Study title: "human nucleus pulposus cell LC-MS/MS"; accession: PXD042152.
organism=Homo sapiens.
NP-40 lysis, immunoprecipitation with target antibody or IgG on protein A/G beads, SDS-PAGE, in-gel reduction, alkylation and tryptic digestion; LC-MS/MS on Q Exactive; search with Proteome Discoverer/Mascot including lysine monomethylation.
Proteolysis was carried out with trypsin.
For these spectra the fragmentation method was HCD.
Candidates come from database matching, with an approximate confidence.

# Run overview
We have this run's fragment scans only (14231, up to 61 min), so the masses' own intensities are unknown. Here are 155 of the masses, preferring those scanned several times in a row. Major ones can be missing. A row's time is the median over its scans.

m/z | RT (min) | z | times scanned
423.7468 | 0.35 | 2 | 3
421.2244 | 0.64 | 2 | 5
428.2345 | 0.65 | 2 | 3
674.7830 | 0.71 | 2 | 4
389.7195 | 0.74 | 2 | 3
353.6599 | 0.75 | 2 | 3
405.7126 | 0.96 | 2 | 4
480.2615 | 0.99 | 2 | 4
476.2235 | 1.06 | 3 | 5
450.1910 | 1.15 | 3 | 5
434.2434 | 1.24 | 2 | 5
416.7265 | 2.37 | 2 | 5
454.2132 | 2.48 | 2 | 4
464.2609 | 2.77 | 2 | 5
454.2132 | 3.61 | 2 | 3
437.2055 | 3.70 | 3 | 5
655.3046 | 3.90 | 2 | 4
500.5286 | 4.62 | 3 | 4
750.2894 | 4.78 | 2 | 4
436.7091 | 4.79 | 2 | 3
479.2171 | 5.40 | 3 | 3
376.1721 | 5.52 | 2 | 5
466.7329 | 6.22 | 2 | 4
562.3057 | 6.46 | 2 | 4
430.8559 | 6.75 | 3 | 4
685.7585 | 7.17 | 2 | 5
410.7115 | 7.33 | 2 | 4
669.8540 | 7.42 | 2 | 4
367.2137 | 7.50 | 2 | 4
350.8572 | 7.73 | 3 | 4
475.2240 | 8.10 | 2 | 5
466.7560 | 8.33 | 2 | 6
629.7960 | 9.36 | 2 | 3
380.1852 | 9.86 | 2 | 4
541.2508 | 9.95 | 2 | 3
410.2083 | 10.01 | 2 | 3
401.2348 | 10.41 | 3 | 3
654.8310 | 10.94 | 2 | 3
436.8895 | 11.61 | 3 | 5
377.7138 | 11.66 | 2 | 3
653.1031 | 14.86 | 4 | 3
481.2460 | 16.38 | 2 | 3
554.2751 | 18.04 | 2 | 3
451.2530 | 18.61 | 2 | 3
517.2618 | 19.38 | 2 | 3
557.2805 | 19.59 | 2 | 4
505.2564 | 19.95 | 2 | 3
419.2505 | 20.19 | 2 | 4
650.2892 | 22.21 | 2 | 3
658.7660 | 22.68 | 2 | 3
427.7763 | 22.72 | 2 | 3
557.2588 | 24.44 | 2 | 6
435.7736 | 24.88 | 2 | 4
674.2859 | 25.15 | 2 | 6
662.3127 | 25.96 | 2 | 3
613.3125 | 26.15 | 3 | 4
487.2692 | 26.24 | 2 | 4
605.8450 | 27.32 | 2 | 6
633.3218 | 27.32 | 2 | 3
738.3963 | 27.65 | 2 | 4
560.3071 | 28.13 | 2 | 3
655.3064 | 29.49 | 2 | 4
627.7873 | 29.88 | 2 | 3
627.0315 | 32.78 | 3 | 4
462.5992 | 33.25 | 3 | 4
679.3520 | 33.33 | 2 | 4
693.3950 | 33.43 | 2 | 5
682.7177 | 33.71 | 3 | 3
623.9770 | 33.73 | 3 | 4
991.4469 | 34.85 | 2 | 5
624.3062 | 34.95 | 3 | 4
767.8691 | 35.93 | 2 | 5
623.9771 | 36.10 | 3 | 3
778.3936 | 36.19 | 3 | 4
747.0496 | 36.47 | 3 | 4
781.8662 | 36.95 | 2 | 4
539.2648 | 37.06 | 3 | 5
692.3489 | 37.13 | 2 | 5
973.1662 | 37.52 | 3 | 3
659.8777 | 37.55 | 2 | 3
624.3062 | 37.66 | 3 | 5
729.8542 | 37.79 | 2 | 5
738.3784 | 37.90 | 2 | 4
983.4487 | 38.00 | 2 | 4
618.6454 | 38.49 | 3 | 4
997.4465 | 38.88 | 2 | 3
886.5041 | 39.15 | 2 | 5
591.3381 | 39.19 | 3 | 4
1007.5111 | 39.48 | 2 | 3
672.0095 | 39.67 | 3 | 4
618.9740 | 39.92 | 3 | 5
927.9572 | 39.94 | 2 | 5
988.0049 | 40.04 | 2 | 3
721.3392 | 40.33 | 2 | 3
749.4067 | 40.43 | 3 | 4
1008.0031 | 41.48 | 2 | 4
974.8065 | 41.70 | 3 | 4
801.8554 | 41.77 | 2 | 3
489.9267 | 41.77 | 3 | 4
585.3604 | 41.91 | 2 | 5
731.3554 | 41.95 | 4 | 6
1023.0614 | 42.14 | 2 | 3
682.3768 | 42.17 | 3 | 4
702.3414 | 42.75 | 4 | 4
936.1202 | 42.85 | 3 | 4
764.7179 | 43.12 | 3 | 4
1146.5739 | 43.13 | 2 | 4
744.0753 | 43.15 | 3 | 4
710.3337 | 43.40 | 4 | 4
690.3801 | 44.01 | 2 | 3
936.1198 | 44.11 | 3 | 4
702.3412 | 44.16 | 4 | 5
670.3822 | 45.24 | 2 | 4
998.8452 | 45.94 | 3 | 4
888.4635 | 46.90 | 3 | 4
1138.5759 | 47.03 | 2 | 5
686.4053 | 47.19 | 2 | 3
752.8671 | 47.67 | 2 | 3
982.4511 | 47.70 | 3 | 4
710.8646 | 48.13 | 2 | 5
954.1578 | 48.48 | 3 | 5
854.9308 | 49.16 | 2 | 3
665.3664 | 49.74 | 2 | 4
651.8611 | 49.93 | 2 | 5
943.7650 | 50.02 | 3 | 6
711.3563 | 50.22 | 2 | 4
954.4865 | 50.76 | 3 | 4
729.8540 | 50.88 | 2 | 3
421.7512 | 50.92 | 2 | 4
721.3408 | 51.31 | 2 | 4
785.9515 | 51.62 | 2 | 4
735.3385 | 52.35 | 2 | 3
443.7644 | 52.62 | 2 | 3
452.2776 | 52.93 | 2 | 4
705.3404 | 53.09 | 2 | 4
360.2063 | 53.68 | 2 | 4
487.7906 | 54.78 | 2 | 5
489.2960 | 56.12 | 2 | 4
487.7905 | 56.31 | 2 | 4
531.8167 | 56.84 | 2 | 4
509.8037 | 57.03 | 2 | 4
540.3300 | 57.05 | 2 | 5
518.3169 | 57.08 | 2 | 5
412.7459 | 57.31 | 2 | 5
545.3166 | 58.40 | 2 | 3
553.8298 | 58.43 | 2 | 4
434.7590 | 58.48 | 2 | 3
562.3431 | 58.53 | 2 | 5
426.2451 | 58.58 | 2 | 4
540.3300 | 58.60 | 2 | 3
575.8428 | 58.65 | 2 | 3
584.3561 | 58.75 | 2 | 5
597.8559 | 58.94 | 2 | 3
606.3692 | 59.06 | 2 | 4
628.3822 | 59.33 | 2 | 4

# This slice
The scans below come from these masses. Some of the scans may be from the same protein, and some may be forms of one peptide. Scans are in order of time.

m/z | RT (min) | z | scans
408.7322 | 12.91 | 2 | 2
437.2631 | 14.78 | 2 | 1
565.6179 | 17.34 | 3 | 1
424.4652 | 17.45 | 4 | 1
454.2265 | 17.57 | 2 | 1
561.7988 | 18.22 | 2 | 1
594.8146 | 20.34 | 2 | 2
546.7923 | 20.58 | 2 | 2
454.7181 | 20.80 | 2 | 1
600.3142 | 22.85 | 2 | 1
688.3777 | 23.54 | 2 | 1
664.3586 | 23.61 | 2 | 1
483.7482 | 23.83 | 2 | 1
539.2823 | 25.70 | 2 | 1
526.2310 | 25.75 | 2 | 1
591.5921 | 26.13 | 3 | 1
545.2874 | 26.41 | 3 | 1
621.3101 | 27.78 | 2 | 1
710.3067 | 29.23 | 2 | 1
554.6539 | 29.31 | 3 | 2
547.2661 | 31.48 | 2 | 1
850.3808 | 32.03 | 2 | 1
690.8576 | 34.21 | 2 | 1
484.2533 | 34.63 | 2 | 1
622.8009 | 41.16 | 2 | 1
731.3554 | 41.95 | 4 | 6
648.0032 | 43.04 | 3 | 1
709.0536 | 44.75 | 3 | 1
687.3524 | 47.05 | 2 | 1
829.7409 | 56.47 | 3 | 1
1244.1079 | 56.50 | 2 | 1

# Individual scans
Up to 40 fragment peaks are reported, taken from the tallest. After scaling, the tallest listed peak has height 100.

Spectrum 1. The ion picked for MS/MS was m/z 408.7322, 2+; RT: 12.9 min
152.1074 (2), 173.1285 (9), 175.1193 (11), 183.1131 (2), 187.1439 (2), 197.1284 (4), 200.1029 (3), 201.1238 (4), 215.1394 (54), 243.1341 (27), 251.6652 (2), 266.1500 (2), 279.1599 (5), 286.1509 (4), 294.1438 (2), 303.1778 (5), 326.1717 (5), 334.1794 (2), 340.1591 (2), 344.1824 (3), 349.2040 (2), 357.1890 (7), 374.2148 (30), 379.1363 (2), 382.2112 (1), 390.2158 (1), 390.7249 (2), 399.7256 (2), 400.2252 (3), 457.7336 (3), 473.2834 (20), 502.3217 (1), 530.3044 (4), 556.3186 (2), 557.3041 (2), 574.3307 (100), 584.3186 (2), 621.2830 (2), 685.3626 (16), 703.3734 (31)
Possible peptides:
1) LETVAQR (prob. 0.99)
Explained peaks: 175.1193 -> y(1), 303.1778 -> y(2), 374.2148 -> y(3), 473.2834 -> y(4), 574.3307 -> y(5), 703.3734 -> y(6), 243.1341 -> b(2), 344.1824 -> b(3), 286.1509 -> y(2)-NH3, 357.1890 -> y(3)-NH3, 556.3186 -> y(5)-H2O, 557.3041 -> y(5)-NH3, 685.3626 -> y(6)-H2O, 326.1717 -> b(3)-H2O, 215.1394 -> a(2), 399.7256 -> precursor-H2O++, 173.1285 -> int. TV-CO, 183.1131 -> int. TV-H2O, 200.1029 -> int. AQ, 201.1238 -> int. TV

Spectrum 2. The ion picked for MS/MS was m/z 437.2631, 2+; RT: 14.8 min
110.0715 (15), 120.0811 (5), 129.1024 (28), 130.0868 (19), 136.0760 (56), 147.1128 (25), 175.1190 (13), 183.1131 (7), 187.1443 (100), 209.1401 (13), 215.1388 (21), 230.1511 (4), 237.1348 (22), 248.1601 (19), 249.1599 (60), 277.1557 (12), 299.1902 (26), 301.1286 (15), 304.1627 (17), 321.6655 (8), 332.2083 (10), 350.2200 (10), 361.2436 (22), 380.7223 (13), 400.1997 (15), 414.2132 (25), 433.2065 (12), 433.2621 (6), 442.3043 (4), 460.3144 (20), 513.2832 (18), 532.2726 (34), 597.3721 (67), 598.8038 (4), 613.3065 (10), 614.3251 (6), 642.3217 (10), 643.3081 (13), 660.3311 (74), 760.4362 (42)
Possible peptides:
1) IYHVLTK (prob. 0.99)
Explained peaks: 147.1128 -> y(1), 248.1601 -> y(2), 361.2436 -> y(3), 460.3144 -> y(4), 597.3721 -> y(5), 299.1902 -> y(5)++, 760.4362 -> y(6), 380.7223 -> y(6)++, 277.1557 -> b(2), 414.2132 -> b(3), 513.2832 -> b(4), 129.1024 -> y(1)-H2O, 130.0868 -> y(1)-NH3, 230.1511 -> y(2)-H2O, 442.3043 -> y(4)-H2O, 249.1599 -> a(2), 187.1443 -> int. LT-CO, 209.1401 -> int. HV-CO, 215.1388 -> int. LT, 237.1348 -> int. HV, 301.1286 -> int. YH, 350.2200 -> int. HVL, 400.1997 -> int. YHV, 110.0715 -> imm(H), 136.0760 -> imm(Y)

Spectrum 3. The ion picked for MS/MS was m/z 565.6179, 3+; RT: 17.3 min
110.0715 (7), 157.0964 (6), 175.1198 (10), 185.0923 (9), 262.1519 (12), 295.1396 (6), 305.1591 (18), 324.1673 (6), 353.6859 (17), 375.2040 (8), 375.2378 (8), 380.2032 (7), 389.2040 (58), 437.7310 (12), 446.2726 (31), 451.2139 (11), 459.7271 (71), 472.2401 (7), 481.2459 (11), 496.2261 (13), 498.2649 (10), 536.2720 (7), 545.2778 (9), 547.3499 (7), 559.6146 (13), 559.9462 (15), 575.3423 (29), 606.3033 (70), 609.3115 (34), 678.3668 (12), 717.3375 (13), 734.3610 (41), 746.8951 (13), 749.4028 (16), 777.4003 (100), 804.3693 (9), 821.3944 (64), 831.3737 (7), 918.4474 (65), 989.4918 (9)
Possible peptides:
1) SDHRLPAPSQC[+57.0215]ALSR (prob. 0.99)
Explained peaks: 175.1198 -> y(1), 262.1519 -> y(2), 375.2378 -> y(3), 446.2726 -> y(4), 606.3033 -> y(5), 734.3610 -> y(6), 821.3944 -> y(7), 918.4474 -> y(8), 459.7271 -> y(8)++, 989.4918 -> y(9), 678.3668 -> y(12)++, 746.8951 -> y(13)++, 498.2649 -> y(13)+++, 496.2261 -> b(4), 609.3115 -> b(5), 305.1591 -> b(5)++, 353.6859 -> b(6)++, 777.4003 -> b(7), 389.2040 -> b(7)++, 437.7310 -> b(8)++, 481.2459 -> b(9)++, 545.2778 -> b(10)++, 295.1396 -> y(5)-NH3++, 804.3693 -> y(7)-NH3, 451.2139 -> y(8)-NH3++, 380.2032 -> b(7)-H2O++, 472.2401 -> b(9)-H2O++, 536.2720 -> b(10)-H2O++, 749.4028 -> a(7), 559.6146 -> precursor-H2O+++, 559.9462 -> precursor-NH3+++, 157.0964 -> int. PS-CO, 185.0923 -> int. PS, 110.0715 -> imm(H)

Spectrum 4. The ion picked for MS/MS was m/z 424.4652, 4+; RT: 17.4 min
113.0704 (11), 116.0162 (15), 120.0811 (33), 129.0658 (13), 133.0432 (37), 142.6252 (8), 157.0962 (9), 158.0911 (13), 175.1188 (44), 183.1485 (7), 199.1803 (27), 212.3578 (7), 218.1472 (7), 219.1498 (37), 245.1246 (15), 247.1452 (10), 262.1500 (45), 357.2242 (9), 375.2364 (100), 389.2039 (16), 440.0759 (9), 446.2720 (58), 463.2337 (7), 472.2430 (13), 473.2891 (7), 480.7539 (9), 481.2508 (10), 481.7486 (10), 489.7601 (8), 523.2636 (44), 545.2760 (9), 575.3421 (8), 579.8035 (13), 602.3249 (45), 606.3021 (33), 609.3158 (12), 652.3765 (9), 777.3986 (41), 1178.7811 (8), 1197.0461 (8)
Same neutral mass as scan 3, in a different charge state and at about the same time. Shared peaks include scan 3's b(7)++, b(9)++, b(10)++, y(1), y(2), y(3), y(4) and y(5).
Possible peptides:
1) SDHRLPAPSQC[+57.0215]ALSR (prob. 0.99)
Explained peaks: 175.1188 -> y(1), 262.1500 -> y(2), 375.2364 -> y(3), 446.2720 -> y(4), 606.3021 -> y(5), 609.3158 -> b(5), 777.3986 -> b(7), 389.2039 -> b(7)++, 481.2508 -> b(9)++, 545.2760 -> b(10)++, 158.0911 -> y(1)-NH3, 245.1246 -> y(2)-NH3, 357.2242 -> y(3)-H2O, 472.2430 -> b(9)-H2O++, 133.0432 -> imm(C(cam)), 481.7486 -> b(9)++ iso1

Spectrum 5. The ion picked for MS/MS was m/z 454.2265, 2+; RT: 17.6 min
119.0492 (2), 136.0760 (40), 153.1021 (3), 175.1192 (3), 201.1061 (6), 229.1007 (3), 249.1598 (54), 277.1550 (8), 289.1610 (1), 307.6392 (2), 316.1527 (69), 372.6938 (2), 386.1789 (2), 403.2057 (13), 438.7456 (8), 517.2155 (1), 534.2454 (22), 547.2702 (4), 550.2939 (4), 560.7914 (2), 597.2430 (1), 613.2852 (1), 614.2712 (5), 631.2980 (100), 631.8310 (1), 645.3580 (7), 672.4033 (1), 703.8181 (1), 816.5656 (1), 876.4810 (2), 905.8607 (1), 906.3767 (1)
Possible peptides:
1) YLPMNNR (prob. 0.99)
Explained peaks: 175.1192 -> y(1), 289.1610 -> y(2), 403.2057 -> y(3), 534.2454 -> y(4), 631.2980 -> y(5), 316.1527 -> y(5)++, 372.6938 -> y(6)++, 277.1550 -> b(2), 386.1789 -> y(3)-NH3, 517.2155 -> y(4)-NH3, 614.2712 -> y(5)-NH3, 307.6392 -> y(5)-NH3++, 249.1598 -> a(2), 201.1061 -> int. PM-CO, 229.1007 -> int. PM, 136.0760 -> imm(Y)

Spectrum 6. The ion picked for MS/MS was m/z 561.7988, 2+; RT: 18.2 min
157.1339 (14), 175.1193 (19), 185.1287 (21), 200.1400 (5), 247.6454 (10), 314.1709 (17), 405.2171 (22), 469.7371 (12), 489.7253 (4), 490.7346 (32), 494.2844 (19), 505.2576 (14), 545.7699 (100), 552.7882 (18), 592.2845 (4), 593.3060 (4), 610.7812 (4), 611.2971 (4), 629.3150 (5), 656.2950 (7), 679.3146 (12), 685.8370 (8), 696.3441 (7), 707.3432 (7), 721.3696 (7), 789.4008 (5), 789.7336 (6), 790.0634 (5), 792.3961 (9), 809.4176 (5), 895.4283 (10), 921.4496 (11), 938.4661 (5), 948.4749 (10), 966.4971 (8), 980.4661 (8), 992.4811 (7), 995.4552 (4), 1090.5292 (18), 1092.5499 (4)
Possible peptides:
1) LAELSDYRR (prob. 0.99)
Explained peaks: 175.1193 -> y(1), 494.2844 -> y(3), 696.3441 -> y(5), 405.2171 -> y(6)++, 938.4661 -> y(7), 469.7371 -> y(7)++, 505.2576 -> y(8)++, 185.1287 -> b(2), 314.1709 -> b(3), 629.3150 -> b(6), 948.4749 -> b(8), 592.2845 -> y(4)-NH3, 679.3146 -> y(5)-NH3, 792.3961 -> y(6)-NH3, 921.4496 -> y(7)-NH3, 992.4811 -> y(8)-NH3, 157.1339 -> a(2), 552.7882 -> precursor-H2O++

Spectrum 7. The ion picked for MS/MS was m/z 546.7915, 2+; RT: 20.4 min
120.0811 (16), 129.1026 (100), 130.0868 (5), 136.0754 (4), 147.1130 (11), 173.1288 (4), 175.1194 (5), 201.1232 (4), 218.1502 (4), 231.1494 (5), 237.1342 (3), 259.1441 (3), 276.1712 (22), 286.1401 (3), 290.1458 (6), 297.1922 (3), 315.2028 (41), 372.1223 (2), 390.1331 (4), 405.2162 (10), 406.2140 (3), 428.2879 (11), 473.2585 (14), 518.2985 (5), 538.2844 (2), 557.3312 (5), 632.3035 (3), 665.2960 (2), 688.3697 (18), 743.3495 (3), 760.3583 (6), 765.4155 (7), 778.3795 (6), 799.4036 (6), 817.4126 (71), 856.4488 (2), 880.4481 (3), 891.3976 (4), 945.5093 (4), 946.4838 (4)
Possible peptides:
1) FKEMELPAK (prob. 0.99)
Explained peaks: 147.1130 -> y(1), 218.1502 -> y(2), 315.2028 -> y(3), 428.2879 -> y(4), 557.3312 -> y(5), 688.3697 -> y(6), 817.4126 -> y(7), 945.5093 -> y(8), 473.2585 -> y(8)++, 276.1712 -> b(2), 405.2162 -> b(3), 665.2960 -> b(5), 778.3795 -> b(6), 129.1026 -> y(1)-H2O, 130.0868 -> y(1)-NH3, 201.1232 -> y(2)-NH3, 297.1922 -> y(3)-H2O, 799.4036 -> y(7)-H2O, 259.1441 -> b(2)-NH3, 538.2844 -> precursor-NH3++, 372.1223 -> int. EME-H2O, 390.1331 -> int. EME, 120.0811 -> imm(F)

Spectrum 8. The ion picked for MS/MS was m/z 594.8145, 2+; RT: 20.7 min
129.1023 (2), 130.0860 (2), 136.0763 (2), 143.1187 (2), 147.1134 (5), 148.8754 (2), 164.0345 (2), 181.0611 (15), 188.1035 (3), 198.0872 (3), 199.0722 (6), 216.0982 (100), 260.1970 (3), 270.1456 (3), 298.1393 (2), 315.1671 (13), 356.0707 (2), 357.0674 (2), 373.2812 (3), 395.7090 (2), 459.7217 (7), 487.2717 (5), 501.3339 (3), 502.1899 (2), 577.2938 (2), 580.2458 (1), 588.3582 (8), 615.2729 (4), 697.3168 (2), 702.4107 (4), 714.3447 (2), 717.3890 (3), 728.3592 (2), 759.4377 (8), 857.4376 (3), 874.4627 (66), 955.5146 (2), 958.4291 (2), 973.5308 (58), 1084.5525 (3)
Possible peptides:
1) SQVN[+0.9840]GNSGALIK (prob. 0.99)
Explained peaks: 147.1134 -> y(1), 260.1970 -> y(2), 373.2812 -> y(3), 702.4107 -> y(7), 759.4377 -> y(8), 874.4627 -> y(9), 973.5308 -> y(10), 487.2717 -> y(10)++, 216.0982 -> b(2), 315.1671 -> b(3), 129.1023 -> y(1)-H2O, 130.0860 -> y(1)-NH3, 857.4376 -> y(9)-NH3, 955.5146 -> y(10)-H2O, 198.0872 -> b(2)-H2O, 199.0722 -> b(2)-NH3, 298.1393 -> b(3)-NH3, 188.1035 -> a(2)

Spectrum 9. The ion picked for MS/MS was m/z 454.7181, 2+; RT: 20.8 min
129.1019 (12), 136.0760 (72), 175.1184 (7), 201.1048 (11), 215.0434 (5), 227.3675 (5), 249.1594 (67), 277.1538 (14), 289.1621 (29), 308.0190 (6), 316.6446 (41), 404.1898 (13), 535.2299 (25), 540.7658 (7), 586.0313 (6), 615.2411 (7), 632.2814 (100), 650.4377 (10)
Compared with scan 5, the neutral mass is about 0.98 Da heavier. The peaks in common include scan 5's b(2), y(1) and y(2). Moved by the same mass, divided by the ion's charge: that scan's y(3) to 404.1898, y(4) to 535.2299, y(5) to 632.2814, y(5)++ to 316.6446.
Possible peptides:
1) YLPMN[+0.9840]NR (prob. 0.90)
2) YLPMNN[+0.9840]R (prob. 0.05)
Positional isomers that this scan does not fully resolve.
Explained peaks (first sequence): 175.1184 -> y(1), 289.1621 -> y(2), 404.1898 -> y(3), 535.2299 -> y(4), 632.2814 -> y(5), 316.6446 -> y(5)++, 277.1538 -> b(2), 249.1594 -> a(2), 136.0760 -> imm(Y)

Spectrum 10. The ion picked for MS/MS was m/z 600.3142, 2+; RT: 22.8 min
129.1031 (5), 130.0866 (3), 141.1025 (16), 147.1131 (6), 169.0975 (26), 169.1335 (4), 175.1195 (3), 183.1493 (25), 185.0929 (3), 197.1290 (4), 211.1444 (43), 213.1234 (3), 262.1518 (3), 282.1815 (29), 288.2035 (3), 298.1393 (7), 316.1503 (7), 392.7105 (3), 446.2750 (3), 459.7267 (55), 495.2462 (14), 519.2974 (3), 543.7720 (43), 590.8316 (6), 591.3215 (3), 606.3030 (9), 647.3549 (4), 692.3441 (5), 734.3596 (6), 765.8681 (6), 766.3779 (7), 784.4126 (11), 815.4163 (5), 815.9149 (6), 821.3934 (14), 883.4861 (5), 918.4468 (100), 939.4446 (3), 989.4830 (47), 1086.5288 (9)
Compared with scan 4, this peptide measures about 495.22 Da lighter. Shared peaks include scan 4's y(1), y(2), y(4) and y(5). Moved by the same mass: that scan's b(7) to 282.1815 (b(3) here).
Possible peptides:
1) LPAPSQC[+57.0215]ALSR (prob. 0.99)
Explained peaks: 175.1195 -> y(1), 262.1518 -> y(2), 446.2750 -> y(4), 606.3030 -> y(5), 734.3596 -> y(6), 821.3934 -> y(7), 918.4468 -> y(8), 459.7267 -> y(8)++, 989.4830 -> y(9), 495.2462 -> y(9)++, 1086.5288 -> y(10), 543.7720 -> y(10)++, 211.1444 -> b(2), 282.1815 -> b(3), 183.1493 -> a(2), 141.1025 -> int. PA-CO, 169.0975 -> int. PA, 185.0929 -> int. PS

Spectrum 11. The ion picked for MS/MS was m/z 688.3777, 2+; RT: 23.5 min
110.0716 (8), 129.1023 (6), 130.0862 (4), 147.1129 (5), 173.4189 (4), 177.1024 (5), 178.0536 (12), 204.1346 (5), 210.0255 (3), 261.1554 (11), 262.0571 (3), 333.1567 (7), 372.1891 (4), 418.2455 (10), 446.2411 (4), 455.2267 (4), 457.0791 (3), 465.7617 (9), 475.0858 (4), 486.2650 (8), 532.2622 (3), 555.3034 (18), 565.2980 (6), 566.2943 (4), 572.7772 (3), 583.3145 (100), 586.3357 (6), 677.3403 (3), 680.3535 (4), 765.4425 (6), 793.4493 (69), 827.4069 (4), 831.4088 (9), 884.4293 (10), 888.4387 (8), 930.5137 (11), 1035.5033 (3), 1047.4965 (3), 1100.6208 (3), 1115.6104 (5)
Possible peptides:
1) GFAGLHPIPPQGGK (prob. 0.99)
Explained peaks: 147.1129 -> y(1), 204.1346 -> y(2), 261.1554 -> y(3), 486.2650 -> y(5), 583.3145 -> y(6), 930.5137 -> y(9), 465.7617 -> y(9)++, 1100.6208 -> y(11), 586.3357 -> y(12)++, 333.1567 -> b(4), 446.2411 -> b(5), 680.3535 -> b(7), 1115.6104 -> b(11), 129.1023 -> y(1)-H2O, 130.0862 -> y(1)-NH3, 372.1891 -> y(4)-NH3, 566.2943 -> y(6)-NH3, 177.1024 -> a(2), 418.2455 -> a(5), 110.0716 -> imm(H)

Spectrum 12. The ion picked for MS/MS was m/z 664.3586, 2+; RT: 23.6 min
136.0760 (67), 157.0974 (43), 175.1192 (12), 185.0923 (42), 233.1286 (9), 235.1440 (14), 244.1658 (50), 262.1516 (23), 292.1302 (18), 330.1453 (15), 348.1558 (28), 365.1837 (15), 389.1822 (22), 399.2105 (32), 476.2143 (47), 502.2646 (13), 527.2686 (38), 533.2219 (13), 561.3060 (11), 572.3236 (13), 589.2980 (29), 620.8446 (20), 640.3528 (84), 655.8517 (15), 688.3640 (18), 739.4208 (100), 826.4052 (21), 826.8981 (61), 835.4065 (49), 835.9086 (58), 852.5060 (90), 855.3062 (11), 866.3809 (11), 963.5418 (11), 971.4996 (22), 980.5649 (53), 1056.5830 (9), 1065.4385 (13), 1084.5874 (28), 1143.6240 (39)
Possible peptides:
1) SPYQLVLQHSR (prob. 0.99)
Explained peaks: 175.1192 -> y(1), 262.1516 -> y(2), 399.2105 -> y(3), 527.2686 -> y(4), 640.3528 -> y(5), 739.4208 -> y(6), 852.5060 -> y(7), 980.5649 -> y(8), 1143.6240 -> y(9), 572.3236 -> y(9)++, 620.8446 -> y(10)++, 185.0923 -> b(2), 348.1558 -> b(3), 476.2143 -> b(4), 589.2980 -> b(5), 688.3640 -> b(6), 963.5418 -> y(8)-NH3, 330.1453 -> b(3)-H2O, 157.0974 -> a(2), 561.3060 -> a(5), 655.8517 -> precursor-NH3++, 292.1302 -> int. YQ, 389.1822 -> int. PYQ, 502.2646 -> int. PYQL, 136.0760 -> imm(Y)

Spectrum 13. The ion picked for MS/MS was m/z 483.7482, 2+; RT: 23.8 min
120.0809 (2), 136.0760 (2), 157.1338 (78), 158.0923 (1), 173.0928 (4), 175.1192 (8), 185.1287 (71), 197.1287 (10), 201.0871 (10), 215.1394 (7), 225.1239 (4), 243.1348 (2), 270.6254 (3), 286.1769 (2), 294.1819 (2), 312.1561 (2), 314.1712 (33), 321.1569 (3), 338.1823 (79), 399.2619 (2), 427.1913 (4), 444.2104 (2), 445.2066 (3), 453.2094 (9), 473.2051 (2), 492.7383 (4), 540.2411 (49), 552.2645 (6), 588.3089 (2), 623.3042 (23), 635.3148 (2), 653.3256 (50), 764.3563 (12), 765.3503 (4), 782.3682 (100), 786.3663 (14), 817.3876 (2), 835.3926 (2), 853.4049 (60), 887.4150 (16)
Compared with scan 6, this peptide measures about 156.10 Da lighter. Shared peaks include scan 6's b(2), b(3) and y(1). Moved by the same mass: that scan's y(3) to 338.1823 (y(2) here), y(5) to 540.2411 (y(4) here), y(7) to 782.3682 (y(6) here).
Possible peptides:
1) LAELSDYR (prob. 0.99)
Explained peaks: 175.1192 -> y(1), 338.1823 -> y(2), 453.2094 -> y(3), 540.2411 -> y(4), 270.6254 -> y(4)++, 653.3256 -> y(5), 782.3682 -> y(6), 853.4049 -> y(7), 185.1287 -> b(2), 314.1712 -> b(3), 158.0923 -> y(1)-NH3, 321.1569 -> y(2)-NH3, 635.3148 -> y(5)-H2O, 764.3563 -> y(6)-H2O, 835.3926 -> y(7)-H2O, 157.1338 -> a(2), 286.1769 -> a(3), 173.0928 -> int. AE-CO, 201.0871 -> int. AE, 215.1394 -> int. EL-CO, 225.1239 -> int. EL-H2O, 243.1348 -> int. EL, 136.0760 -> imm(Y)

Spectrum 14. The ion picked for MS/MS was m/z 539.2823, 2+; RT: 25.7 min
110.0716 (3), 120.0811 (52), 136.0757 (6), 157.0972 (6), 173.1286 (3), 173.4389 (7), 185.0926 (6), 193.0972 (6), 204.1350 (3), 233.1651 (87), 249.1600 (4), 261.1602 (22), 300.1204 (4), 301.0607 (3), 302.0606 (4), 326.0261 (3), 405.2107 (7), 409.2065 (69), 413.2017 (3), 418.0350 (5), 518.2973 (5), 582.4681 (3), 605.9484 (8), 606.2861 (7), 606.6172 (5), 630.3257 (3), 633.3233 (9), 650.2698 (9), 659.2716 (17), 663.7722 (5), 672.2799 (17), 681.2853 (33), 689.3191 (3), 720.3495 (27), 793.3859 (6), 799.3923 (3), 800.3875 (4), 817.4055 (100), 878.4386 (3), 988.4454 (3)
Possible peptides:
1) FLPSDINSGK (prob. 0.99)
Explained peaks: 204.1350 -> y(2), 405.2107 -> y(4), 518.2973 -> y(5), 633.3233 -> y(6), 720.3495 -> y(7), 817.4055 -> y(8), 409.2065 -> y(8)++, 261.1602 -> b(2), 799.3923 -> y(8)-H2O, 800.3875 -> y(8)-NH3, 233.1651 -> a(2), 157.0972 -> int. PS-CO, 185.0926 -> int. PS, 300.1204 -> int. PSD, 413.2017 -> int. LPSD, 120.0811 -> imm(F)

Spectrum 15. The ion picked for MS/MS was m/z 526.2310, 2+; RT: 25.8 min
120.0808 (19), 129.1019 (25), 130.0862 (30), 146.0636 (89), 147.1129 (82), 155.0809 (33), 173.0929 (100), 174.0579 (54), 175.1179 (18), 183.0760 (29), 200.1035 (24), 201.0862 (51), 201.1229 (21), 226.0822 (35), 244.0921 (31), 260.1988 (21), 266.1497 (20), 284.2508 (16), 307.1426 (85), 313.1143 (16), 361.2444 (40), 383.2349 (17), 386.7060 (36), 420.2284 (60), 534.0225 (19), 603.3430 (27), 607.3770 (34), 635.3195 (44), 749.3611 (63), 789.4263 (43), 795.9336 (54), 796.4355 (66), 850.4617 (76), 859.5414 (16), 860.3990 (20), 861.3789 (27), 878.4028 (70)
Possible peptides:
1) [+42.0106]-MENSQLC[+57.0215]K (prob. 0.99)
Explained peaks: 147.1129 -> y(1), 307.1426 -> y(2), 420.2284 -> y(3), 635.3195 -> y(5), 749.3611 -> y(6), 878.4028 -> y(7), 174.0579 -> b(1), 129.1019 -> y(1)-H2O, 130.0862 -> y(1)-NH3, 860.3990 -> y(7)-H2O, 861.3789 -> y(7)-NH3, 146.0636 -> a(1), 226.0822 -> int. EN-H2O, 244.0921 -> int. EN

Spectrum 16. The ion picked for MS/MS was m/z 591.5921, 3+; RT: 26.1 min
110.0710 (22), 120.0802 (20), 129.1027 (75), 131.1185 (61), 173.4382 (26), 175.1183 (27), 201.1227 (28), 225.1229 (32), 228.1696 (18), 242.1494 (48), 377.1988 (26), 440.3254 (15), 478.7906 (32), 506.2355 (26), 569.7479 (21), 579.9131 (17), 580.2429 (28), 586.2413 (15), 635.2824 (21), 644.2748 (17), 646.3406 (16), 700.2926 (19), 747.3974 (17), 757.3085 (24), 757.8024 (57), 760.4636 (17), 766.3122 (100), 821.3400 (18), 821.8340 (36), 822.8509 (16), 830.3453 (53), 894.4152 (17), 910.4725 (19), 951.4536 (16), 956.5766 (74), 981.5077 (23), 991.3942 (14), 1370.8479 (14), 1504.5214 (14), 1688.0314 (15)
Possible peptides:
1) LQDEIQNMKEEMAR with a calcium ion in place of two protons (+37.947 Da); the site is not settled (prob. 0.90)
Explained peaks: 175.1183 -> y(1), 377.1988 -> y(3), 506.2355 -> y(4), 635.2824 -> y(5), 894.4152 -> y(7), 766.3122 -> y(12)++, 830.3453 -> y(13)++, 242.1494 -> b(2), 569.7479 -> b(9)++, 757.3085 -> y(12)-H2O++, 757.8024 -> y(12)-NH3++, 821.3400 -> y(13)-H2O++, 821.8340 -> y(13)-NH3++, 225.1229 -> b(2)-NH3

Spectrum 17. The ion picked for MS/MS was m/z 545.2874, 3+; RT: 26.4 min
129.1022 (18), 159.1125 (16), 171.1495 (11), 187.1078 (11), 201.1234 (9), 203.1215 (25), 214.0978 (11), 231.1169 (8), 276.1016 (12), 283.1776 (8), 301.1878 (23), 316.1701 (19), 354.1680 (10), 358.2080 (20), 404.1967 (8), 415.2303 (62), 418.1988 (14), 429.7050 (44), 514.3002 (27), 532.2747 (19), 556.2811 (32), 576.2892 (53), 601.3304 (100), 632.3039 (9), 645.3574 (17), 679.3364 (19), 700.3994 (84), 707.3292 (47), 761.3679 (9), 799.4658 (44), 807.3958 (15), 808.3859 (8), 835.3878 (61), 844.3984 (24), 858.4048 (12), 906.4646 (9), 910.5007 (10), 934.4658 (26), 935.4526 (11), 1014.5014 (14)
Possible peptides:
1) GR[+14.0157]GSFGMQVVSVGGPGK (prob. 0.80)
Explained peaks: 301.1878 -> y(3), 358.2080 -> y(4), 415.2303 -> y(5), 514.3002 -> y(6), 601.3304 -> y(7), 700.3994 -> y(8), 799.4658 -> y(9), 576.2892 -> b(6), 707.3292 -> b(7), 354.1680 -> b(7)++, 835.3878 -> b(8), 418.1988 -> b(8)++, 934.4658 -> b(9), 129.1022 -> y(1)-H2O, 187.1078 -> y(2)-NH3, 283.1776 -> y(3)-H2O, 910.5007 -> y(10)-NH3, 679.3364 -> a(7), 807.3958 -> a(8), 906.4646 -> a(9)

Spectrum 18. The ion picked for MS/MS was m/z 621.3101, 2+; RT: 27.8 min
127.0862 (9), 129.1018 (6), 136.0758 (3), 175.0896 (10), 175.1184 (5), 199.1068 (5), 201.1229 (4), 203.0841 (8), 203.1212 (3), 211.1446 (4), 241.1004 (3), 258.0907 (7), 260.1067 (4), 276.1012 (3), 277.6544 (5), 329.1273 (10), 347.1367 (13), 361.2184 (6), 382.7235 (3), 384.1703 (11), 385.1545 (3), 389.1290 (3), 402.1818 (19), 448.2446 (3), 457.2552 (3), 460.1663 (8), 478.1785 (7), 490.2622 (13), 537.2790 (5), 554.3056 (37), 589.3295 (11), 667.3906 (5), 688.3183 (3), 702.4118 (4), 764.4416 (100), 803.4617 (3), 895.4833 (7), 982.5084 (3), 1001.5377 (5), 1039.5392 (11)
Possible peptides:
1) AMGSMPLPPQGR (prob. 0.99)
Explained peaks: 175.1184 -> y(1), 457.2552 -> y(4), 554.3056 -> y(5), 667.3906 -> y(6), 764.4416 -> y(7), 382.7235 -> y(7)++, 895.4833 -> y(8), 448.2446 -> y(8)++, 982.5084 -> y(9), 1039.5392 -> y(10), 203.0841 -> b(2), 260.1067 -> b(3), 347.1367 -> b(4), 478.1785 -> b(5), 688.3183 -> b(7), 537.2790 -> y(5)-NH3, 329.1273 -> b(4)-H2O, 460.1663 -> b(5)-H2O, 175.0896 -> a(2), 211.1446 -> int. PL, 258.0907 -> int. MGS-H2O, 276.1012 -> int. MGS

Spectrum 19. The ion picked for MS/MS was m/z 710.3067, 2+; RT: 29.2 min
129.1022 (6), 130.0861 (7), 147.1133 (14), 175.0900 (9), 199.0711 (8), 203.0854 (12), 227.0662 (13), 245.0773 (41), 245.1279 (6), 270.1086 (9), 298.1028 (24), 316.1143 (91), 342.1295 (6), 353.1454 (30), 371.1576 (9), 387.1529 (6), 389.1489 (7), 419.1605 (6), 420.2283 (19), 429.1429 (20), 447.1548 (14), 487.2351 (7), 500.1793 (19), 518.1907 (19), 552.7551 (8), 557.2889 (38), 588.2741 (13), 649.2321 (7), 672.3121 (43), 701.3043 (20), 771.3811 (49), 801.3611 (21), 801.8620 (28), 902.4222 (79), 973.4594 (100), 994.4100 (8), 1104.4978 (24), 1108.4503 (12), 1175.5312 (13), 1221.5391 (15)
Possible peptides:
1) EDAMAMVDHC[+57.0215]LK (prob. 0.99)
Explained peaks: 147.1133 -> y(1), 420.2283 -> y(3), 557.2889 -> y(4), 672.3121 -> y(5), 771.3811 -> y(6), 902.4222 -> y(7), 973.4594 -> y(8), 487.2351 -> y(8)++, 1104.4978 -> y(9), 552.7551 -> y(9)++, 1175.5312 -> y(10), 588.2741 -> y(10)++, 245.0773 -> b(2), 316.1143 -> b(3), 447.1548 -> b(4), 518.1907 -> b(5), 649.2321 -> b(6), 129.1022 -> y(1)-H2O, 130.0861 -> y(1)-NH3, 227.0662 -> b(2)-H2O, 298.1028 -> b(3)-H2O, 429.1429 -> b(4)-H2O, 500.1793 -> b(5)-H2O, 419.1605 -> a(4), 701.3043 -> precursor-H2O++, 175.0900 -> int. AM-CO, 203.0854 -> int. AM, 389.1489 -> int. DAMA

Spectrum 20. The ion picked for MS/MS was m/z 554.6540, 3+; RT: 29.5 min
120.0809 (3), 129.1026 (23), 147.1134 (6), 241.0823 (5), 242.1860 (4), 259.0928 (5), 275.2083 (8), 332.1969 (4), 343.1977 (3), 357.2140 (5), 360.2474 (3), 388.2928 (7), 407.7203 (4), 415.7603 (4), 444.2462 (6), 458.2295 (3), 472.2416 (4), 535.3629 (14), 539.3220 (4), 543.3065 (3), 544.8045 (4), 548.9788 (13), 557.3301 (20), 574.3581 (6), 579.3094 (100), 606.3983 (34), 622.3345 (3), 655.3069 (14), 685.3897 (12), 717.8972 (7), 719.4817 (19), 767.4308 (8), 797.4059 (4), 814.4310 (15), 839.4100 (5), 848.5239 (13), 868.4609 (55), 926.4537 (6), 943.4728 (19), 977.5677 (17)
Possible peptides:
1) KVESLQEEIAFLKK (prob. 0.99)
Explained peaks: 147.1134 -> y(1), 275.2083 -> y(2), 388.2928 -> y(3), 535.3629 -> y(4), 606.3983 -> y(5), 719.4817 -> y(6), 360.2474 -> y(6)++, 848.5239 -> y(7), 977.5677 -> y(8), 717.8972 -> y(12)++, 767.4308 -> y(13)++, 357.2140 -> b(3), 444.2462 -> b(4), 557.3301 -> b(5), 685.3897 -> b(6), 343.1977 -> b(6)++, 814.4310 -> b(7), 407.7203 -> b(7)++, 943.4728 -> b(8), 472.2416 -> b(8)++, 129.1026 -> y(1)-H2O, 415.7603 -> y(7)-H2O++, 544.8045 -> y(9)-NH3++, 539.3220 -> b(5)-H2O, 797.4059 -> b(7)-NH3, 926.4537 -> b(8)-NH3, 548.9788 -> precursor-NH3+++, 241.0823 -> int. EE-H2O, 242.1860 -> int. LK, 259.0928 -> int. EE, 332.1969 -> int. IAF, 120.0809 -> imm(F)

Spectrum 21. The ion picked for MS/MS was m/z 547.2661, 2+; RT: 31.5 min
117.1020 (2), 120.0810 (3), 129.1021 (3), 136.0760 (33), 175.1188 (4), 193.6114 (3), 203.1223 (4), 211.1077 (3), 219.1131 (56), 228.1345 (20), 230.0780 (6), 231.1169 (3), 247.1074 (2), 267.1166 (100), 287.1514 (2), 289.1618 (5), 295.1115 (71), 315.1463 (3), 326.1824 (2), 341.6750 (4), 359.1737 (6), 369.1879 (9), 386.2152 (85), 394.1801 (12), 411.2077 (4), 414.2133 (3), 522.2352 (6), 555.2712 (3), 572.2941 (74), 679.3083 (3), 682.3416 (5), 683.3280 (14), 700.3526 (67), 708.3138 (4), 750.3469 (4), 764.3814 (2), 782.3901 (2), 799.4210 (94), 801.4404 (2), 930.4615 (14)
Possible peptides:
1) YMVQWPGGR (prob. 0.99)
Explained peaks: 175.1188 -> y(1), 289.1618 -> y(3), 386.2152 -> y(4), 193.6114 -> y(4)++, 572.2941 -> y(5), 700.3526 -> y(6), 799.4210 -> y(7), 930.4615 -> y(8), 295.1115 -> b(2), 394.1801 -> b(3), 522.2352 -> b(4), 708.3138 -> b(5), 369.1879 -> y(4)-NH3, 555.2712 -> y(5)-NH3, 683.3280 -> y(6)-NH3, 782.3901 -> y(7)-NH3, 267.1166 -> a(2), 203.1223 -> int. MV-CO, 228.1345 -> int. VQ, 231.1169 -> int. MV, 287.1514 -> int. QW-CO, 315.1463 -> int. QW, 359.1737 -> int. MVQ, 414.2133 -> int. VQW, 136.0760 -> imm(Y)

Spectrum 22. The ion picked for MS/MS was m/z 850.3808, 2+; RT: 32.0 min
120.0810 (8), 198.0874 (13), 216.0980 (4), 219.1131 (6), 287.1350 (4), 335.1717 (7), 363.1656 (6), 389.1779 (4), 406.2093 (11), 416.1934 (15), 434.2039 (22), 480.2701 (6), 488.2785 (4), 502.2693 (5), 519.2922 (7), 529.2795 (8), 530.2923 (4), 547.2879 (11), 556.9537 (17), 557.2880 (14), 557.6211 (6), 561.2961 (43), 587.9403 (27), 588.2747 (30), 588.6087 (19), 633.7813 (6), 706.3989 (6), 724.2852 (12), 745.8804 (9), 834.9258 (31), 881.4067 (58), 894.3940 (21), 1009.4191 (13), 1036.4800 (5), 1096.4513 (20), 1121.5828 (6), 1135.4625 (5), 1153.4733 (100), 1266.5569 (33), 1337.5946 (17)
Possible peptides:
1) GSAFAIGSDGLC[+57.0215]C[+71.0371]QSR (prob. 0.70)
Explained peaks: 724.2852 -> y(5), 894.3940 -> y(7), 1009.4191 -> y(8), 1096.4513 -> y(9), 1153.4733 -> y(10), 1266.5569 -> y(11), 633.7813 -> y(11)++, 1337.5946 -> y(12), 216.0980 -> b(3), 363.1656 -> b(4), 434.2039 -> b(5), 547.2879 -> b(6), 1135.4625 -> y(10)-H2O, 198.0874 -> b(3)-H2O, 416.1934 -> b(5)-H2O, 529.2795 -> b(6)-H2O, 335.1717 -> a(4), 406.2093 -> a(5), 519.2922 -> a(6), 219.1131 -> int. AF, 120.0810 -> imm(F)

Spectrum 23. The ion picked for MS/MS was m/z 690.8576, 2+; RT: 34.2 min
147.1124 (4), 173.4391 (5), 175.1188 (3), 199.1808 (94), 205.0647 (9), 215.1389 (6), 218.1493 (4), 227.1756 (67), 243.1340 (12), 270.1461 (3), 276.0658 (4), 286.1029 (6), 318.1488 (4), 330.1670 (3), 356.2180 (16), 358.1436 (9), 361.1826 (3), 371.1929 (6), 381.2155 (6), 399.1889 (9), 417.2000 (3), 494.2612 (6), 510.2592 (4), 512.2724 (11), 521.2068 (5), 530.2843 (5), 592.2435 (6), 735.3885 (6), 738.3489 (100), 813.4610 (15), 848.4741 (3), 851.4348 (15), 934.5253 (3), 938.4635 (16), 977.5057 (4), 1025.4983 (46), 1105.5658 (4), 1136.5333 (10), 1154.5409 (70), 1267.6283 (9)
Possible peptides:
1) ILESSIPMEYAK (prob. 0.99)
Explained peaks: 147.1124 -> y(1), 218.1493 -> y(2), 381.2155 -> y(3), 510.2592 -> y(4), 738.3489 -> y(6), 851.4348 -> y(7), 938.4635 -> y(8), 1025.4983 -> y(9), 1154.5409 -> y(10), 1267.6283 -> y(11), 227.1756 -> b(2), 356.2180 -> b(3), 530.2843 -> b(5), 1136.5333 -> y(10)-H2O, 512.2724 -> b(5)-H2O, 199.1808 -> a(2), 215.1389 -> int. LE-CO, 243.1340 -> int. LE, 330.1670 -> int. LES, 358.1436 -> int. PME, 417.2000 -> int. LESS, 521.2068 -> int. PMEY, 592.2435 -> int. PMEYA

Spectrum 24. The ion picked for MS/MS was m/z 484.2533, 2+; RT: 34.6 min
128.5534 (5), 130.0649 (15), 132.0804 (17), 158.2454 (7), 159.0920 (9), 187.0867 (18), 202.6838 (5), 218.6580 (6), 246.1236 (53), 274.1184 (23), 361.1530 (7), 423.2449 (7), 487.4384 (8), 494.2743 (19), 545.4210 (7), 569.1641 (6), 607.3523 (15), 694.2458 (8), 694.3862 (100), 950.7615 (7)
Possible peptides:
1) SWSLATFR (prob. 0.90)
Explained peaks: 494.2743 -> y(4), 607.3523 -> y(5), 694.3862 -> y(6), 274.1184 -> b(2), 361.1530 -> b(3), 246.1236 -> a(2), 159.0920 -> imm(W)

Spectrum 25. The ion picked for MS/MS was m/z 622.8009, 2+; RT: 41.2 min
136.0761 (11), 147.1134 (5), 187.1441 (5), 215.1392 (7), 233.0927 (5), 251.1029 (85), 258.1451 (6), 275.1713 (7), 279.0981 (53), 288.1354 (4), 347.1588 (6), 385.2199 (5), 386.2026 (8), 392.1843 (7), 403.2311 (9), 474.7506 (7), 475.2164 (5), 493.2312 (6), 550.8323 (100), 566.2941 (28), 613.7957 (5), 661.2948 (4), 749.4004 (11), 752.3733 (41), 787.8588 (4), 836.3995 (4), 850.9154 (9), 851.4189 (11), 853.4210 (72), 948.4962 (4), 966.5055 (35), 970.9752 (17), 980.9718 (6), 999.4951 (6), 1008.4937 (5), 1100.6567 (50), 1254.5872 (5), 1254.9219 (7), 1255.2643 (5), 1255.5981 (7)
Possible peptides:
1) DYITK[+57.0215]ASSM[+15.9949]R (prob. 0.35)
Explained peaks: 752.3733 -> y(6), 853.4210 -> y(7), 966.5055 -> y(8), 279.0981 -> b(2), 392.1843 -> b(3), 493.2312 -> b(4), 948.4962 -> y(8)-H2O, 474.7506 -> y(8)-H2O++, 475.2164 -> b(4)-H2O, 251.1029 -> a(2), 613.7957 -> precursor-H2O++, 187.1441 -> int. IT-CO, 215.1392 -> int. IT, 136.0761 -> imm(Y)

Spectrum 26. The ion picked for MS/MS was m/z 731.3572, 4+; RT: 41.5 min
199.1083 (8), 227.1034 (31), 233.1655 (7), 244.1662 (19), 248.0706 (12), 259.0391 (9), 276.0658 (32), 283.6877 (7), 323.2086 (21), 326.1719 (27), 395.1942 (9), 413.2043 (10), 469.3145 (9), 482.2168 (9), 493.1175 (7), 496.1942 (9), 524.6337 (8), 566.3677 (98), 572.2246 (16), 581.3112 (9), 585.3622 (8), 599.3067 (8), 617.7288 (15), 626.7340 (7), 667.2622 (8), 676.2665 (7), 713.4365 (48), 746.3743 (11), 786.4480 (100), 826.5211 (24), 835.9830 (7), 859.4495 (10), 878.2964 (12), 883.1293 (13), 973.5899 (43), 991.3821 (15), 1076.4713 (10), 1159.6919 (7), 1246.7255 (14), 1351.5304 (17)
Possible peptides:
1) DC[+57.0215]GC[+57.0215]KPC[+57.0215]IC[+57.0215]TVPEVSSVFIFPPKPK (prob. 0.99)
Explained peaks: 244.1662 -> y(2), 469.3145 -> y(4), 566.3677 -> y(5), 283.6877 -> y(5)++, 713.4365 -> y(6), 826.5211 -> y(7), 973.5899 -> y(8), 1159.6919 -> y(10), 1246.7255 -> y(11), 786.4480 -> y(14)++, 524.6337 -> y(14)+++, 835.9830 -> y(15)++, 883.1293 -> y(23)+++, 276.0658 -> b(2), 493.1175 -> b(4), 878.2964 -> b(7), 991.3821 -> b(8), 496.1942 -> b(8)++, 626.7340 -> b(10)++, 1351.5304 -> b(11), 676.2665 -> b(11)++, 617.7288 -> b(10)-H2O++, 667.2622 -> b(11)-H2O++, 248.0706 -> a(2), 199.1083 -> int. PE-CO, 227.1034 -> int. PE, 323.2086 -> int. PPK, 326.1719 -> int. VPE, 413.2043 -> int. PEVS, 599.3067 -> int. PEVSSV

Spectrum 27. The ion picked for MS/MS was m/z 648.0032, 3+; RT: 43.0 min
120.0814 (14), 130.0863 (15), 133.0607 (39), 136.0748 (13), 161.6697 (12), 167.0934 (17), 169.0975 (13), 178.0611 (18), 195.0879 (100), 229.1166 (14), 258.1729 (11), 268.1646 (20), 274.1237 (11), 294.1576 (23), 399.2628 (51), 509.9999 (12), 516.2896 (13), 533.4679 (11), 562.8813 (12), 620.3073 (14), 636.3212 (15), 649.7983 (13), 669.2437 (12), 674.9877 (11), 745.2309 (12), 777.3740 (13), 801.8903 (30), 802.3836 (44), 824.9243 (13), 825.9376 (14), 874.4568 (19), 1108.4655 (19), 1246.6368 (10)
Possible peptides: unassigned

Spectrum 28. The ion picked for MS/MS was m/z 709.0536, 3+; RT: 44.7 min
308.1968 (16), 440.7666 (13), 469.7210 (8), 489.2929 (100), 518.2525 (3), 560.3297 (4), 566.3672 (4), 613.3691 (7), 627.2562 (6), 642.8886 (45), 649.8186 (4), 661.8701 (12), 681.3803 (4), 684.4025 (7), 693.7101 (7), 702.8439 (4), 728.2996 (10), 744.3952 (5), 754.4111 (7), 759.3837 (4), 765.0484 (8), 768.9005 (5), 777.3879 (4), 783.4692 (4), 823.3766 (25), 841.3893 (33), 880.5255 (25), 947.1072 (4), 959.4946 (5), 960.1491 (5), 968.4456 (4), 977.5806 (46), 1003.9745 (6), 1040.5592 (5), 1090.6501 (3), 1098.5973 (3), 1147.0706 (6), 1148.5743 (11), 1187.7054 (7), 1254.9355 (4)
Possible peptides:
1) NHM[+15.9949]DITIPPLPPVAPEVLR (prob. 0.99)
Explained peaks: 613.3691 -> y(5), 684.4025 -> y(6), 783.4692 -> y(7), 880.5255 -> y(8), 440.7666 -> y(8)++, 977.5806 -> y(9), 489.2929 -> y(9)++, 1090.6501 -> y(10), 1187.7054 -> y(11), 642.8886 -> y(12)++, 627.2562 -> b(5), 728.2996 -> b(6), 841.3893 -> b(7), 469.7210 -> b(8)++, 518.2525 -> b(9)++, 1148.5743 -> b(10), 777.3879 -> b(7)-CH4SO, 823.3766 -> b(7)-H2O, 308.1968 -> int. IPP

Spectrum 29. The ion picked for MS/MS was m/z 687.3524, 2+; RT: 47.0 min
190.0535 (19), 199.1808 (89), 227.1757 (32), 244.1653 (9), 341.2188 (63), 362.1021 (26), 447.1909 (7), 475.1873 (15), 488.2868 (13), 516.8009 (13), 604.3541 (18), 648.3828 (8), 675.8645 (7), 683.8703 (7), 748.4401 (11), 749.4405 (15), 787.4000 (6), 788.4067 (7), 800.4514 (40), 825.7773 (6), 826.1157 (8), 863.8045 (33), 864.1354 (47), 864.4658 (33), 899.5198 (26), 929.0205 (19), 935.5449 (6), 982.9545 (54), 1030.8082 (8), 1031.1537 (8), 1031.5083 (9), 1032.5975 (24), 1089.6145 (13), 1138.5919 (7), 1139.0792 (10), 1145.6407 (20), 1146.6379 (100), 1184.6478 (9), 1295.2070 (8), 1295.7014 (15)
Possible peptides:
1) [+42.0106]-M[+15.9949]DGIVPDIAVGTK (prob. 0.90)
Explained peaks: 800.4514 -> y(8), 899.5198 -> y(9), 1184.6478 -> y(12), 190.0535 -> b(1), 362.1021 -> b(3), 475.1873 -> b(4), 447.1909 -> a(4)

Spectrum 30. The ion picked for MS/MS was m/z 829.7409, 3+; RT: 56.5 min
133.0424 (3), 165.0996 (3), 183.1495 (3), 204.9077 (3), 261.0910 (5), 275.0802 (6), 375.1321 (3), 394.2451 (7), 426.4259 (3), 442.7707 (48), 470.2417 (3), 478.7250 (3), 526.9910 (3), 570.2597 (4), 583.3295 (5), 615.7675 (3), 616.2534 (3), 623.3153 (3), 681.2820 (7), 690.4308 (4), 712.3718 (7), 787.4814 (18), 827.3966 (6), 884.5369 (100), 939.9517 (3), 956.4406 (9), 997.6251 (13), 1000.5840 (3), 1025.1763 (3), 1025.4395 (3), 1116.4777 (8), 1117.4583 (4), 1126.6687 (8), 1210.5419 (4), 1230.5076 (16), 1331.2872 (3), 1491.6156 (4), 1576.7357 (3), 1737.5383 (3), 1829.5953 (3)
Possible peptides:
1) IPVC[+57.0215]IEDEC[+57.0215]NMELPPAALLFR (prob. 0.98)
Explained peaks: 690.4308 -> y(6), 787.4814 -> y(7), 394.2451 -> y(7)++, 884.5369 -> y(8), 442.7707 -> y(8)++, 997.6251 -> y(9), 1126.6687 -> y(10), 470.2417 -> b(4), 583.3295 -> b(5), 712.3718 -> b(6), 827.3966 -> b(7), 956.4406 -> b(8), 1116.4777 -> b(9), 1230.5076 -> b(10), 183.1495 -> a(2), 261.0910 -> int. ME, 275.0802 -> int. C[+57.0215]N, 375.1321 -> int. NME, 133.0424 -> imm(C(cam))

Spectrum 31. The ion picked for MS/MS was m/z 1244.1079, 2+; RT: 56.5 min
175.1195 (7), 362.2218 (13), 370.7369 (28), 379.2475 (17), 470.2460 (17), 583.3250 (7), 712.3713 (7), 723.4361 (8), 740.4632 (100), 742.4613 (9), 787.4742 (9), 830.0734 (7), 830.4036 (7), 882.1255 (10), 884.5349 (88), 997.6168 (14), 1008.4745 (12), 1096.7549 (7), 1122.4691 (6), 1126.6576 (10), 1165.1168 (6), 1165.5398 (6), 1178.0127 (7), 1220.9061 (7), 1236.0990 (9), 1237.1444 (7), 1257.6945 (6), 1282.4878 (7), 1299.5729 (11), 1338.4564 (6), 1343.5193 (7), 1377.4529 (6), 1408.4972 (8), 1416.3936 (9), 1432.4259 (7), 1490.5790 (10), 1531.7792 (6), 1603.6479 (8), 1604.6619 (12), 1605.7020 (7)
The same neutral mass as scan 30, in a different charge state and at about the same time. The peaks in common include that scan's b(4), b(5), b(6), y(7), y(8), y(9) and y(10).
Possible peptides:
1) IPVC[+57.0215]IEDEC[+57.0215]NMELPPAALLFR (prob. 0.99)
Explained peaks: 175.1195 -> y(1), 787.4742 -> y(7), 884.5349 -> y(8), 997.6168 -> y(9), 1126.6576 -> y(10), 1257.6945 -> y(11), 1531.7792 -> y(13), 470.2460 -> b(4), 583.3250 -> b(5), 712.3713 -> b(6), 1490.5790 -> b(12), 1343.5193 -> b(11)-H2O

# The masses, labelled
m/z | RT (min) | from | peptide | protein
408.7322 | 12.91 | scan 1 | LETVAQR | FAM120C
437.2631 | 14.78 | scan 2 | IYHVLTK | FAM120C (or a close relative)
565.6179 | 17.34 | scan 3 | SDHRLPAPSQC[+57.0215]ALSR | FAM120C
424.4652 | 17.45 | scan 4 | SDHRLPAPSQC[+57.0215]ALSR | FAM120C
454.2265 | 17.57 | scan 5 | YLPMNNR | FAM120C
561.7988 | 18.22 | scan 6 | LAELSDYRR | RBM14
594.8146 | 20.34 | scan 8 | SQVN[+0.9840]GNSGALIK | FAM120C
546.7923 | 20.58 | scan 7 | FKEMELPAK | PLEC
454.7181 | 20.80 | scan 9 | YLPMN[+0.9840]NR (site uncertain) | FAM120C
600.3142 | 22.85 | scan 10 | LPAPSQC[+57.0215]ALSR | FAM120C
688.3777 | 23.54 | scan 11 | GFAGLHPIPPQGGK | FAM120C
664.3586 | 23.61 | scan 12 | SPYQLVLQHSR | TGFBI
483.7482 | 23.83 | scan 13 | LAELSDYR | RBM14
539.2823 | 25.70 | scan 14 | FLPSDINSGK | TDRD3
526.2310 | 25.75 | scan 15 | [+42.0106]-MENSQLC[+57.0215]K | HNRNPA0
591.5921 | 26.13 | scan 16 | LQDEIQNMKEEMAR with a calcium ion in place of two protons (+37.947 Da); the site is not settled | VIM
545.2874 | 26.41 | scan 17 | GR[+14.0157]GSFGMQVVSVGGPGK (uncertain) | FAM120C, if the peptide is right
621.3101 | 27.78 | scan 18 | AMGSMPLPPQGR | FAM120C
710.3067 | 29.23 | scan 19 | EDAMAMVDHC[+57.0215]LK | MATR3
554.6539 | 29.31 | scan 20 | KVESLQEEIAFLKK | VIM
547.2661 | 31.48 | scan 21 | YMVQWPGGR | FAM120C
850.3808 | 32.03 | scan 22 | GSAFAIGSDGLC[+57.0215]C[+71.0371]QSR (uncertain) | DDX1, if the peptide is right
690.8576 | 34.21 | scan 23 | ILESSIPMEYAK | TDRD3 (or a close relative)
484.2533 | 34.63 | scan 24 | SWSLATFR | PLEC
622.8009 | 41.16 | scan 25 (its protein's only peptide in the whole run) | DYITK[+57.0215]ASSM[+15.9949]R (only a guess) | PCM1, if the peptide is right (rests on one peptide)
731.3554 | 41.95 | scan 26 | DC[+57.0215]GC[+57.0215]KPC[+57.0215]IC[+57.0215]TVPEVSSVFIFPPKPK | -
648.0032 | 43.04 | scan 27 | no label | -
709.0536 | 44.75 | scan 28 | NHM[+15.9949]DITIPPLPPVAPEVLR | FAM120C
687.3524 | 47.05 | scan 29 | [+42.0106]-M[+15.9949]DGIVPDIAVGTK | PTBP1
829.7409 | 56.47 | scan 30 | IPVC[+57.0215]IEDEC[+57.0215]NMELPPAALLFR | FAM120C
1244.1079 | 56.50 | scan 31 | IPVC[+57.0215]IEDEC[+57.0215]NMELPPAALLFR | FAM120C

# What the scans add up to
- Scans 1, 2, 3, 4, 5, 8, 9, 10, 11, 18, 21, 28, 30 and 31: 11 peptides of Constitutive coactivator of PPAR-gamma-like protein 2 (FAM120C, Q9NX05). These scans cover residues 591-609, 624-630, 635-655, 772-780, 930-941, 944-957, 1031-1042, 1046-1060, 1071-1077 and 1087-1093 of its 1096 residues. 1 of the peptides could also come from a close relative. Scan 17 may belong here too.
- Scans 6 and 13: 2 peptides of RNA-binding protein 14 (RBM14, Q96PK6). These scans cover residues 608-616 of its 669 residues.
- Scans 7 and 24: 2 peptides of Plectin (PLEC, Q15149). These scans cover residues 461-469 and 1045-1052 of its 4684 residues.
- Scans 14 and 23: 2 peptides of Isoform 3 of Tudor domain-containing protein 3 (TDRD3, Q9H7E2-3). These scans cover residues 52-61 and 636-647 of its 744 residues. 1 of the peptides could also come from a close relative.
- Scans 16 and 20: 2 peptides of Vimentin (VIM, P08670). These scans cover residues 223-236 and 365-378 of its 466 residues.